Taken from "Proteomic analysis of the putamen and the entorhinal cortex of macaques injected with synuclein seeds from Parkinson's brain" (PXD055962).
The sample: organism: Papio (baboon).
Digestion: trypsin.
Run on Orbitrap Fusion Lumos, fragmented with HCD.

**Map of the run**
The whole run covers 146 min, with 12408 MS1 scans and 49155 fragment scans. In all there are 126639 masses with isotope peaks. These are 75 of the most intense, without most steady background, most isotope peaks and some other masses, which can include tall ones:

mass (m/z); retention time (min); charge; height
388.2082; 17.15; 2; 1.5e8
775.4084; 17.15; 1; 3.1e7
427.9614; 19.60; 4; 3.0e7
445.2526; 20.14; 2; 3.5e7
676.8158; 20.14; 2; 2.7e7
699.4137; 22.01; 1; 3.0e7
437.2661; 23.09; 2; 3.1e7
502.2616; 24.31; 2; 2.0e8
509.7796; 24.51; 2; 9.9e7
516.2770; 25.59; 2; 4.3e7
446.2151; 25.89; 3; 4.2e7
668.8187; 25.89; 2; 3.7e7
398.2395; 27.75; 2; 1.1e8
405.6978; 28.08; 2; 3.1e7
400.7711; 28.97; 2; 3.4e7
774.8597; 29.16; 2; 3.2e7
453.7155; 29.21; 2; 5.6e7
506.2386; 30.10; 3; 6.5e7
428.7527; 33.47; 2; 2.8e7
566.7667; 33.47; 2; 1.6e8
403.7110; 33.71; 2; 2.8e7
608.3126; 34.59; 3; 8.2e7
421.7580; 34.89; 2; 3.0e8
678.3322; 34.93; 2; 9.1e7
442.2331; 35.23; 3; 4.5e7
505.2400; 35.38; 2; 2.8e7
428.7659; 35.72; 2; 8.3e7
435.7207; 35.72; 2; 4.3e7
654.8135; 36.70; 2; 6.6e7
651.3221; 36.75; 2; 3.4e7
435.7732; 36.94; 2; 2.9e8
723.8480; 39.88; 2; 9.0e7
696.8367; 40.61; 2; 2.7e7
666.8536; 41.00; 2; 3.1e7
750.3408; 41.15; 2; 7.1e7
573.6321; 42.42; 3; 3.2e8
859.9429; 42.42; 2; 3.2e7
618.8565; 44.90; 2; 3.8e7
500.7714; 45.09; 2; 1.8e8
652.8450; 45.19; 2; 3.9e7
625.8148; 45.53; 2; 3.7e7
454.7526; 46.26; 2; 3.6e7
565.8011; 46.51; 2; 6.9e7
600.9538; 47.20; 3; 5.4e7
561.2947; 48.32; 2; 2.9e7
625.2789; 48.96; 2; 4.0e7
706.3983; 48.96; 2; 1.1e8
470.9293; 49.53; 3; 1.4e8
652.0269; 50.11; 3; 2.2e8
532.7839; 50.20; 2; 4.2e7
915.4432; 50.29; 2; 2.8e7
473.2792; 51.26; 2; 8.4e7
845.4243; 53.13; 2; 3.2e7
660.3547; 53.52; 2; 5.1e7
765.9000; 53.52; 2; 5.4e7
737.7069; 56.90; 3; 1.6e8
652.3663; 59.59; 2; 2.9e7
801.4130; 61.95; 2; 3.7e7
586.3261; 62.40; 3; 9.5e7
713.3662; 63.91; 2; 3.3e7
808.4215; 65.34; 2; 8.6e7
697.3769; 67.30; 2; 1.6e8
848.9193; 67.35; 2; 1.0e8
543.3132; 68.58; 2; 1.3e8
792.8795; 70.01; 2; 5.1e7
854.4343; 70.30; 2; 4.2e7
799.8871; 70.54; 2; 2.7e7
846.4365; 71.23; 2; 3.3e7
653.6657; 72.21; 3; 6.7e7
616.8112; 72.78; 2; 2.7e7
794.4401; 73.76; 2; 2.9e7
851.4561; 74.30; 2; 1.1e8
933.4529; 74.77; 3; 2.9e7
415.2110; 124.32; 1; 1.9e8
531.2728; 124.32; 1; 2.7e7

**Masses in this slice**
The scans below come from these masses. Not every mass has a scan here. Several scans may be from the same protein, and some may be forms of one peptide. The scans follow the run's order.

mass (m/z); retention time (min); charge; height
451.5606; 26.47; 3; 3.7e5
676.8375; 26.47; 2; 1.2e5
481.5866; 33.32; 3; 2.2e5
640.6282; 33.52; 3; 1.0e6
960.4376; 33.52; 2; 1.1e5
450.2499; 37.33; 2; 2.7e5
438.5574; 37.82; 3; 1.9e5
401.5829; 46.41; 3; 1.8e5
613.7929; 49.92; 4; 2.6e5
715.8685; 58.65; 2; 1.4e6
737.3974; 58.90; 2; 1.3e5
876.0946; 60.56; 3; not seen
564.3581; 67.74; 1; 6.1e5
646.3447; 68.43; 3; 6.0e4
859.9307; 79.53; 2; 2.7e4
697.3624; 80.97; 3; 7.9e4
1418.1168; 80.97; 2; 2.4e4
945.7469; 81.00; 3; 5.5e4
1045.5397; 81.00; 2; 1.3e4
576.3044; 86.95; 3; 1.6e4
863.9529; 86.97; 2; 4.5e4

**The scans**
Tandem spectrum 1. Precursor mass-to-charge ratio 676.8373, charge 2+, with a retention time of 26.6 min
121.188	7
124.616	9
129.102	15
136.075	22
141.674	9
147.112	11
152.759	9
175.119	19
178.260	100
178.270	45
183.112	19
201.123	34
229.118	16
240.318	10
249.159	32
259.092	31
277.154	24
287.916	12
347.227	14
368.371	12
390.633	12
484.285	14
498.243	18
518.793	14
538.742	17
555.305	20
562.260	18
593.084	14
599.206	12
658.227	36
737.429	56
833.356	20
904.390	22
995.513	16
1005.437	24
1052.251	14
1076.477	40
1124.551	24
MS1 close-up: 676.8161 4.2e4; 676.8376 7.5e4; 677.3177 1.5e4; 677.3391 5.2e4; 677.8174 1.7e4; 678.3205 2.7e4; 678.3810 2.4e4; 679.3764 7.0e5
Labelled peaks: 737.429 -> y7, 201.123 -> a2, 1124.551 -> y10, 229.118 -> b2, 995.513 -> y9, 129.102 -> y1-H2O, 347.227 -> y3, 484.285 -> y4, 147.112 -> y1
Sequence: EVEEEPGVHSLK
How sure: confident, 99%
Probable second peptide in the scan: YLATASTM(ox)DHAR, charge 2, m/z 676.82; its peaks: 175.119 -> y1, 277.154 -> b2, 498.243 -> y4, 833.356 -> y7, 904.390 -> y8, 1005.437 -> y9, 1076.477 -> y10

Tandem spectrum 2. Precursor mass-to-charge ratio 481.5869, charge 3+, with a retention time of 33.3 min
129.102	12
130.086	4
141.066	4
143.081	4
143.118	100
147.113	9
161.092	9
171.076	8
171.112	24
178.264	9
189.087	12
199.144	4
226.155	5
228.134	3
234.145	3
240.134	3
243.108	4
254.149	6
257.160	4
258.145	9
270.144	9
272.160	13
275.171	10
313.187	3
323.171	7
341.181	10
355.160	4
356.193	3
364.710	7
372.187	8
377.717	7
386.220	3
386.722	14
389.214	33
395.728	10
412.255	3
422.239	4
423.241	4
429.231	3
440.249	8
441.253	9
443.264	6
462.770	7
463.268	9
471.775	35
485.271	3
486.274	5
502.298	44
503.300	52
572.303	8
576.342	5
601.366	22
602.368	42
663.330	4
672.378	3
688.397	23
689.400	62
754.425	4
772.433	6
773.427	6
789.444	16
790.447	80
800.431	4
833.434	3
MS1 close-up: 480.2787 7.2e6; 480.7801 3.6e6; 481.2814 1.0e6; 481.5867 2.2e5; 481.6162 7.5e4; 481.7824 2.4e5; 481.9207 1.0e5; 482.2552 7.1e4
Labelled peaks: no ion series assigned
Sequence: no reliable match

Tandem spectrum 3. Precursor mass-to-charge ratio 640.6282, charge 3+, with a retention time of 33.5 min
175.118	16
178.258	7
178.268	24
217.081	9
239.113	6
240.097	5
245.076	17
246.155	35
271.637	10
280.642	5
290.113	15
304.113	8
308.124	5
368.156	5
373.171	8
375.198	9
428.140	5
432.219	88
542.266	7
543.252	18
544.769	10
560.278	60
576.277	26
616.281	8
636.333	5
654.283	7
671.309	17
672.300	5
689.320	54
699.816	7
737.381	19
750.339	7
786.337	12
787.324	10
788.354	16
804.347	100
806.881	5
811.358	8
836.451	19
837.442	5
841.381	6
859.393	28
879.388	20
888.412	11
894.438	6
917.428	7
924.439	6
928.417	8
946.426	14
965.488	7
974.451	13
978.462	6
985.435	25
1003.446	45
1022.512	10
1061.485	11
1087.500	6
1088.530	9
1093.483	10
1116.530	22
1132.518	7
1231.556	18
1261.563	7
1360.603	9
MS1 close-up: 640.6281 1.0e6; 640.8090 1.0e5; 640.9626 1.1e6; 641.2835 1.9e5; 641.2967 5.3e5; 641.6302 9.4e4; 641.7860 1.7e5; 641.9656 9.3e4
Labelled peaks: 804.347 -> y7, 432.219 -> y4, 560.278 -> y5, 689.320 -> y6, 1003.446 -> b10, 246.155 -> y2, 859.393 -> b8, 985.435 -> b10-H2O, 1116.530 -> b11, 543.252 -> y5-NH3, 1231.556 -> b12, 671.309 -> y6-H2O, 245.076 -> internal DE, 175.118 -> y1, 788.354 -> b7, 290.113 -> b3-H2O, 946.426 -> b9, 974.451 -> y9, 786.337 -> y7-H2O, 888.412 -> y16(2+), 1061.485 -> y10, 271.637 -> y5-H2O(2+), 787.324 -> y7-NH3, 1088.530 -> a11, 1360.603 -> b13, 217.081 -> internal DE-CO, 375.198 -> y3, 928.417 -> b9-H2O, 373.171 -> internal SGLD, 616.281 -> b12(2+), 1132.518 -> y11, 542.266 -> y5-H2O, 1261.563 -> y12, 750.339 -> y14(2+), 699.816 -> y13(2+), 917.428 -> y8, 841.381 -> b8-H2O, 239.113 -> internal TH, 308.124 -> b3, 368.156 -> internal THE, 280.642 -> y5(2+), 806.881 -> y15(2+)
Sequence: GSYLTHEASGLDEQGEAR
How sure: confident, 99%
Probable second peptide in the scan: SGNGEVTFENVK, charge 2, m/z 640.81; its peaks: 636.333 -> y5, 737.381 -> y6, 836.451 -> y7, 965.488 -> y8, 1022.512 -> y9

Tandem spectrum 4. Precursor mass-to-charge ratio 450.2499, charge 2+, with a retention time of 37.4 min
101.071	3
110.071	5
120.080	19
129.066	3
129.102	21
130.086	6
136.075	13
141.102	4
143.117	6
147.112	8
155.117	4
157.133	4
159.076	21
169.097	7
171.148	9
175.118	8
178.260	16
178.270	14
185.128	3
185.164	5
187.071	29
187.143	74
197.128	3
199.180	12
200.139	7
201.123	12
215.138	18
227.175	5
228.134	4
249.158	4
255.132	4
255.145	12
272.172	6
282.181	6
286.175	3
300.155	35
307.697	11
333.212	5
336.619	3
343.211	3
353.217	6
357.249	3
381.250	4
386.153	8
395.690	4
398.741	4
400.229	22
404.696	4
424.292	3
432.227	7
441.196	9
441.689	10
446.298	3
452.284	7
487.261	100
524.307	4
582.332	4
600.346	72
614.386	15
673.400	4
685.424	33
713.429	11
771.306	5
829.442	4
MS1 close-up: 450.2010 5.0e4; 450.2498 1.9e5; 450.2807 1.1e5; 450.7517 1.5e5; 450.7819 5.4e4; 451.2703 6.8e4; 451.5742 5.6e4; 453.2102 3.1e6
Labelled peaks: 487.261 -> y5, 600.346 -> y6, 300.155 -> b3, 187.071 -> b2, 400.229 -> y4, 159.076 -> a2, 199.180 -> internal LL-CO, 201.123 -> internal LS, 255.145 -> y2-NH3, 713.429 -> y7, 175.118 -> y1, 169.097 -> internal AP, 272.172 -> y2, 227.175 -> internal LL, 141.102 -> internal AP-CO, 582.332 -> y6-H2O, 157.133 -> internal AL-CO, 101.071 -> internal GA-CO, 129.066 -> internal GA, 185.128 -> internal AL, 343.211 -> y3
Sequence: DALLSGAPR
How sure: confident, 99%

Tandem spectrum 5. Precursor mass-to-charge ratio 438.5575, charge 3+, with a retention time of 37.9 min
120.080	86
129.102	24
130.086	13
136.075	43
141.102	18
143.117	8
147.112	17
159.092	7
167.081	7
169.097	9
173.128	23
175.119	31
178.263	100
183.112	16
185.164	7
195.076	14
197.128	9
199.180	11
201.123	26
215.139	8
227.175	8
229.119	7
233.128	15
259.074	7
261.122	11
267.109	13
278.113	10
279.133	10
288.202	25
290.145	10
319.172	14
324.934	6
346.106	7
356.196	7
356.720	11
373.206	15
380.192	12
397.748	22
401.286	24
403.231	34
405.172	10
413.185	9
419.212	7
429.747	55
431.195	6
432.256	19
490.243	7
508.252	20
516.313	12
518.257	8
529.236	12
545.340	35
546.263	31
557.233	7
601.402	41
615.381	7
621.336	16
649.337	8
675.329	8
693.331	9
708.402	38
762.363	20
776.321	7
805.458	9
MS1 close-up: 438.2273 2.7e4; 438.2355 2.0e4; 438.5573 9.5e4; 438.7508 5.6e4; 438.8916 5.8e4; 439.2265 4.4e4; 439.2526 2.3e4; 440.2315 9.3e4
Labelled peaks: 120.080 -> imm. F, 546.263 -> y4, 175.119 -> y1, 508.252 -> b5, 621.336 -> b6, 267.109 -> b2, 380.192 -> b3, 529.236 -> y4-NH3, 693.331 -> y5, 490.243 -> b5-H2O
Sequence: EHLAGLFNEQR
How sure: confident, 99%

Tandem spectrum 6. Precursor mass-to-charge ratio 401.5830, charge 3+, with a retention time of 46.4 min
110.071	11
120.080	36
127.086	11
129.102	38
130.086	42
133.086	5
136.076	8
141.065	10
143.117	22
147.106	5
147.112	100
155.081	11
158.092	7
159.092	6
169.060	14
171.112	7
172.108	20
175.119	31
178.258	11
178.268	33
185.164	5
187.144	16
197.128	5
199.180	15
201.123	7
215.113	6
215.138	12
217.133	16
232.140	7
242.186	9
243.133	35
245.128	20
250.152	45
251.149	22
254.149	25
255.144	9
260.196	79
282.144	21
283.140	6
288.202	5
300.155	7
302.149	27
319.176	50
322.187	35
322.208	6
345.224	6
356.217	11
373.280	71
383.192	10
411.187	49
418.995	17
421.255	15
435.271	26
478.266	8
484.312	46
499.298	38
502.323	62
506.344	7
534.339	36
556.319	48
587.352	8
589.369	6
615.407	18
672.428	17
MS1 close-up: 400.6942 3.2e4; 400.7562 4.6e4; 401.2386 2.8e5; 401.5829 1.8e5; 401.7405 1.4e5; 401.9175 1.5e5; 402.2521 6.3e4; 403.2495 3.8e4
Labelled peaks: 556.319 -> y6, 250.152 -> y5(2+), 499.298 -> y5, 534.339 -> b5, 322.187 -> b3, 175.119 -> y1, 435.271 -> b4, 251.149 -> b2, 421.255 -> internal HALV, 110.071 -> imm. H, 232.140 -> y2, 506.344 -> a5, 158.092 -> y1-NH3, 345.224 -> y3, 215.113 -> y2-NH3
Sequence: LHALVIGPGLGR
How sure: confident, 99%

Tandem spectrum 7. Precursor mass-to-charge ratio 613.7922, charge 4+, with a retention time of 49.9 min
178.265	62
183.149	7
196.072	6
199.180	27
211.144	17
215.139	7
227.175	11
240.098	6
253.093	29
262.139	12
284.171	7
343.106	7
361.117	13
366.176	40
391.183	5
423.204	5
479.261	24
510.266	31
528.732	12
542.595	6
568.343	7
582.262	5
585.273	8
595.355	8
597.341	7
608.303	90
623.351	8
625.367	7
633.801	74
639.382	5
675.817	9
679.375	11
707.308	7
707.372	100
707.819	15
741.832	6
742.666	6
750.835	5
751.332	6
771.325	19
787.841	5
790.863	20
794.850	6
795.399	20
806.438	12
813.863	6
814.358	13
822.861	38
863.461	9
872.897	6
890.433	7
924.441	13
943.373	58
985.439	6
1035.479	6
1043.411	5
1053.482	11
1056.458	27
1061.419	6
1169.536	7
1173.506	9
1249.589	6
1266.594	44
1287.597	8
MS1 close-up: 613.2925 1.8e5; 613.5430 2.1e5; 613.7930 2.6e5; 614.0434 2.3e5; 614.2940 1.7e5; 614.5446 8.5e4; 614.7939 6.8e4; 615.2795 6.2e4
Labelled peaks: 510.266 -> y4, 199.180 -> a2, 795.399 -> y7, 924.441 -> y8, 1053.482 -> y9, 227.175 -> b2, 623.351 -> y5, 284.171 -> y2, 1035.479 -> y9-H2O, 742.666 -> y18(3+)
Sequence: LLEQWEKDDEIEEGDLPEHK
How sure: probable, 90%
Probable second peptide in the scan: DHIIEVVGSSM(ox)PLIGDHQDEDK, charge 4, m/z 613.29; its peaks: 253.093 -> b2, 262.139 -> y2, 366.176 -> b3, 391.183 -> y3, 479.261 -> b4, 608.303 -> b5, 707.372 -> b6, 771.325 -> y6, 806.438 -> b7, 863.461 -> b8, 943.373 -> y8, 1056.458 -> y9, 1169.536 -> y10, 1266.594 -> y11

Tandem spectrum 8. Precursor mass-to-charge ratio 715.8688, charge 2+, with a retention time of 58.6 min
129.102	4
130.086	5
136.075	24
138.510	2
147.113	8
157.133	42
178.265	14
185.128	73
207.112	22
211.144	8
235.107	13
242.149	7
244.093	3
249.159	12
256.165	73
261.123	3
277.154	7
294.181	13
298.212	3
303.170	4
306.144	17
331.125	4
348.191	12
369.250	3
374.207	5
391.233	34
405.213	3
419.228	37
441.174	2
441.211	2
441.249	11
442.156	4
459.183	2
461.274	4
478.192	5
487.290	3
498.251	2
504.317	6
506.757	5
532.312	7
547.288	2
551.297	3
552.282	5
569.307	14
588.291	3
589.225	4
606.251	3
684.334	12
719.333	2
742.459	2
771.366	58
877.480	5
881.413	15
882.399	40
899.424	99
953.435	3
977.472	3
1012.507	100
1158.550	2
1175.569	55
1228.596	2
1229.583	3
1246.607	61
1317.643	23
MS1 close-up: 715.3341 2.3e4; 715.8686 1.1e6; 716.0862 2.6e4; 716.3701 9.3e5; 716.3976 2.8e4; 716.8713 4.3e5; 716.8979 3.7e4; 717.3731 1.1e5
Labelled peaks: 1012.507 -> y8, 899.424 -> y7, 256.165 -> b3, 185.128 -> b2, 1246.607 -> y10, 771.366 -> y6, 1175.569 -> y9, 157.133 -> a2, 882.399 -> y7-NH3, 419.228 -> b4, 391.233 -> a4, 136.075 -> imm. Y, 1317.643 -> y11, 207.112 -> internal AY-CO, 306.144 -> internal AAY, 881.413 -> y7-H2O, 569.307 -> y4, 235.107 -> internal AY, 294.181 -> y2, 684.334 -> y5, 348.191 -> internal AYI, 441.249 -> y3, 147.113 -> y1, 242.149 -> internal IQ, 532.312 -> b5, 277.154 -> y2-NH3, 504.317 -> a5, 552.282 -> y4-NH3, 506.757 -> y8(2+), 130.086 -> y1-NH3, 478.192 -> internal SDQF, 331.125 -> internal QSD, 129.102 -> y1-H2O, 1229.583 -> y10-NH3, 551.297 -> y4-H2O, 405.213 -> internal YIQ, 244.093 -> internal DQ, 588.291 -> y9(2+), 459.183 -> internal QSDQ, 441.211 -> y7-H2O(2+), 1158.550 -> y9-NH3, 1228.596 -> y10-H2O
Sequence: IAAYIQSDQFFK
How sure: confident, 99%

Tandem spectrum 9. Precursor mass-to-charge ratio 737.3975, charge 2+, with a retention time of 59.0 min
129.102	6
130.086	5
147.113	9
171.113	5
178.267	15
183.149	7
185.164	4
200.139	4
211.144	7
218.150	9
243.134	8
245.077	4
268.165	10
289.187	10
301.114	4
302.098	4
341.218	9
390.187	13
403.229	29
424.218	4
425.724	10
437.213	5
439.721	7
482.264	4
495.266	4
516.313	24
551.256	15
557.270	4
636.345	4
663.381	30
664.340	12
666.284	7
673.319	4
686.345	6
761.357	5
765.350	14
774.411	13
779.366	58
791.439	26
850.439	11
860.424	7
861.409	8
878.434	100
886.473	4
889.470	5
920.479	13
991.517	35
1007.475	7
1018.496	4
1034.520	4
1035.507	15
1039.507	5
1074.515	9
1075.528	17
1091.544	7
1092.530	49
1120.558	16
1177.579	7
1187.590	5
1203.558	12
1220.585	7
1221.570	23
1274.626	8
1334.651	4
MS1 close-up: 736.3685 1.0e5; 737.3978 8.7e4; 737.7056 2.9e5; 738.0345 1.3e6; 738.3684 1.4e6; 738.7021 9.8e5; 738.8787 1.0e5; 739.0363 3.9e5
Labelled peaks: 1075.528 -> y11, 268.165 -> b3-H2O, 889.470 -> y9, 1018.496 -> y10
Sequence: ATLLGEELASAATAR
How sure: possible, 60%
Runners-up: KVPDNQQFLDLR as its M+1 isotope, unlikely, 20%
More than one peptide fits the precursor and some of the fragments.
Probable second peptide in the scan: LGEHNIDVLEGNEQFINAAK, charge 3, m/z 737.70; its peaks: 147.113 -> y1, 171.113 -> b2, 218.150 -> y2, 289.187 -> y3, 403.229 -> y4, 437.213 -> b4, 516.313 -> y5, 551.256 -> b5, 663.381 -> y6, 664.340 -> b6, 779.366 -> b7, 791.439 -> y7, 878.434 -> b8, 920.479 -> y8, 991.517 -> b9, 1034.520 -> y9, 1091.544 -> y10, 1120.558 -> b10, 1177.579 -> b11, 1220.585 -> y11

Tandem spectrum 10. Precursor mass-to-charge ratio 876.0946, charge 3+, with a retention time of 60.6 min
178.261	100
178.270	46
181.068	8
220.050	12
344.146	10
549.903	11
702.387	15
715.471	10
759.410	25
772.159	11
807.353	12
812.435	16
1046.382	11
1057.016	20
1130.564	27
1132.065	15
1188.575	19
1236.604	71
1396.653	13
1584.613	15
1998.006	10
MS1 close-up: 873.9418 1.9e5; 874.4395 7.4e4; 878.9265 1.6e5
Labelled peaks: 1236.604 -> y24(2+), 1130.564 -> y22(2+), 759.410 -> y9, 702.387 -> y8
Sequence: GPPDFSSDEEREPTPILGSVAAAAGR
How sure: possible, 60%

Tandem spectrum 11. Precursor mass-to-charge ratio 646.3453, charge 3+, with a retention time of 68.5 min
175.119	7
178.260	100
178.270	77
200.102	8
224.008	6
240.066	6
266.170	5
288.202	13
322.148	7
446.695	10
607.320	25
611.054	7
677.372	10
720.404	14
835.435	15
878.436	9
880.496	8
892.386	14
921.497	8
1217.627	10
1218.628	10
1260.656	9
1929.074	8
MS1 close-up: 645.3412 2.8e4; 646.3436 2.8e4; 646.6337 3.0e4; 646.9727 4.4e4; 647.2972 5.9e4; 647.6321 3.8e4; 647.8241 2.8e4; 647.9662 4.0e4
Labelled peaks: 607.320 -> y5, 835.435 -> y7, 720.404 -> y6, 288.202 -> y2, 1218.628 -> b14 M+1, 1217.627 -> b14, 677.372 -> b8, 1260.656 -> y12, 200.102 -> b3, 175.119 -> y1
Sequence: AGAVGAHLPASGLDIFGDLR
How sure: probable, 90%

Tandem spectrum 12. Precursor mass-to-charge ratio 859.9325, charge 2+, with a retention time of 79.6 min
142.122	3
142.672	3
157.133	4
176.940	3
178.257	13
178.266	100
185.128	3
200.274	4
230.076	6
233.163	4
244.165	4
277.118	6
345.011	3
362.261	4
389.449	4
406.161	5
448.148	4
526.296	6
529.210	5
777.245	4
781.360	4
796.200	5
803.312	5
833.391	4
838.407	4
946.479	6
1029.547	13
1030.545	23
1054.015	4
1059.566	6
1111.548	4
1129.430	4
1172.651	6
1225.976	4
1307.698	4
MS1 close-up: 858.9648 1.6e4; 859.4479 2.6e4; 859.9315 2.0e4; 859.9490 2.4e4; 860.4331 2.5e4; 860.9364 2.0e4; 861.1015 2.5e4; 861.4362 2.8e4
Labelled peaks: 230.076 -> b2, 1172.651 -> y10, 526.296 -> y5, 946.479 -> y8, 1059.566 -> y9, 529.210 -> b5-H2O, 244.165 -> y2, 833.391 -> y7, 448.148 -> b4
Sequence: DNMSVILIC(cam)FPNAPK
How sure: confident, 99%

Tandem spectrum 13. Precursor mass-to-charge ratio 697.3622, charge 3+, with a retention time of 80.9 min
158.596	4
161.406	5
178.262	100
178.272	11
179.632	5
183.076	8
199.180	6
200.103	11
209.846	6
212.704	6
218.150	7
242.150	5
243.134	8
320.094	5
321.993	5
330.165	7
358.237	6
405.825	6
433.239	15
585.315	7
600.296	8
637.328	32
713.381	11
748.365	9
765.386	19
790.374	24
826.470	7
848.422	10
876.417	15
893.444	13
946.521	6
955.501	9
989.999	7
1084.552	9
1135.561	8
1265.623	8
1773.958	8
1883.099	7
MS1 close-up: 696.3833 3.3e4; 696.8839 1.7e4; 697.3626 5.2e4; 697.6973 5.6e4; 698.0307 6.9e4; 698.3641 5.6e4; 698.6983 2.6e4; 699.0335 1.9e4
Labelled peaks: 637.328 -> y6, 765.386 -> y7, 433.239 -> y4, 876.417 -> y8-NH3, 893.444 -> y8, 713.381 -> b7, 200.103 -> b2, 1084.552 -> b10, 748.365 -> y7-NH3, 955.501 -> b9, 1135.561 -> y10, 600.296 -> b6, 183.076 -> b2-NH3, 243.134 -> internal EI, 826.470 -> b8, 330.165 -> internal SEI, 218.150 -> y2, 242.150 -> internal LQ
Sequence: AQASEILLEELQQGFSQAK
How sure: confident, 99%

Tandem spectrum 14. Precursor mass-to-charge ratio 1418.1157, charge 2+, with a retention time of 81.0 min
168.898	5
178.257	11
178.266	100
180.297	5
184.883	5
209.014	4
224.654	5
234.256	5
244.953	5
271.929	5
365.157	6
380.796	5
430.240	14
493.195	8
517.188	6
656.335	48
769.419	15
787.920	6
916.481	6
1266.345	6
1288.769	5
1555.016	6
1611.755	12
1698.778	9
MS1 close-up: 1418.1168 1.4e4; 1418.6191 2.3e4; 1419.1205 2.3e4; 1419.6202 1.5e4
Labelled peaks: 656.335 -> y6, 769.419 -> y7, 430.240 -> y4, 1611.755 -> y14, 1698.778 -> y15, 493.195 -> b4, 916.481 -> y8
Sequence: TDFEVDSDDLSGEYSC(cam)VFLPEPTGR
How sure: probable, 90%

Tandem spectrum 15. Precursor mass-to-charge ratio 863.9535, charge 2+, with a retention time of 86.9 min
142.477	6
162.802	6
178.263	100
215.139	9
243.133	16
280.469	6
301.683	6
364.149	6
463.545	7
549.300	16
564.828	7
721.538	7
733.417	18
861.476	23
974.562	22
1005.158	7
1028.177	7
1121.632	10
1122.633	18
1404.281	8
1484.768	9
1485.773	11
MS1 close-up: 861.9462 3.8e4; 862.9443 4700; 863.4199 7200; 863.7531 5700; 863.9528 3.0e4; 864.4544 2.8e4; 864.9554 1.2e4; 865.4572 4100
Labelled peaks: 861.476 -> y8, 974.562 -> y9, 733.417 -> y7, 549.300 -> y5, 243.133 -> b2, 1485.773 -> y13 M+1, 1121.632 -> y10, 1484.768 -> y13, 215.139 -> a2, 364.149 -> internal EFS
Sequence: IEFSEFIQALSVTSR
How sure: probable, 90%

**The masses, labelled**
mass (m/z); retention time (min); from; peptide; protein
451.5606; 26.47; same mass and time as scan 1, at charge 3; EVEEEPGVHSLK; HYOU1
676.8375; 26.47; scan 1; EVEEEPGVHSLK; HYOU1
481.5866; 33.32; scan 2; not assigned; -
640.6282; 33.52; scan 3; GSYLTHEASGLDEQGEAR; CADM4
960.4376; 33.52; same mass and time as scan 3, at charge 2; GSYLTHEASGLDEQGEAR; CADM4
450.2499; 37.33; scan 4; DALLSGAPR; BSG
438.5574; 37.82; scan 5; EHLAGLFNEQR; HYOU1
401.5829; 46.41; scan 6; LHALVIGPGLGR; CARKD
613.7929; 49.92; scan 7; LLEQWEKDDEIEEGDLPEHK; MESD
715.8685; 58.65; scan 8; IAAYIQSDQFFK; Glutathione S-transferase (A0A096N2L3)
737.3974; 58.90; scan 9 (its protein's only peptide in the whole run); ATLLGEELASAATAR (uncertain); CALCOCO1, if the peptide is right (rests on one peptide)
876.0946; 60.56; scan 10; GPPDFSSDEEREPTPILGSVAAAAGR (uncertain); Thymopoietin (A0A096N0F2), if the peptide is right
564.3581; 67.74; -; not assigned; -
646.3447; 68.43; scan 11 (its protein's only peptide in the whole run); AGAVGAHLPASGLDIFGDLR; SEC11C (rests on one peptide)
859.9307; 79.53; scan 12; DNMSVILIC(cam)FPNAPK; PPM1A
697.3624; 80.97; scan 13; AQASEILLEELQQGFSQAK; RABEP1
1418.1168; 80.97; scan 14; TDFEVDSDDLSGEYSC(cam)VFLPEPTGR; BSG
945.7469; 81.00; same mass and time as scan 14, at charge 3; TDFEVDSDDLSGEYSC(cam)VFLPEPTGR; BSG
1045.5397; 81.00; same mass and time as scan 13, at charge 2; AQASEILLEELQQGFSQAK; RABEP1
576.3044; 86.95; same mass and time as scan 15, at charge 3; IEFSEFIQALSVTSR; Neuronal calcium sensor 1 (A0A2I3MUT4)
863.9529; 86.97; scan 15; IEFSEFIQALSVTSR; Neuronal calcium sensor 1 (A0A2I3MUT4)

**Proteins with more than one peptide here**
- Scans 1 and 5: 2 peptides of Hypoxia up-regulated protein 1 (HYOU1, A0A096N338, Papio anubis). These scans cover residues 281-291 and 452-463 of its 1011 residues.
- Scans 4 and 14: 2 peptides of Basigin (BSG, A0A2I3LHK2, Papio anubis). These scans cover residues 241-265 and 271-279 of its 442 residues.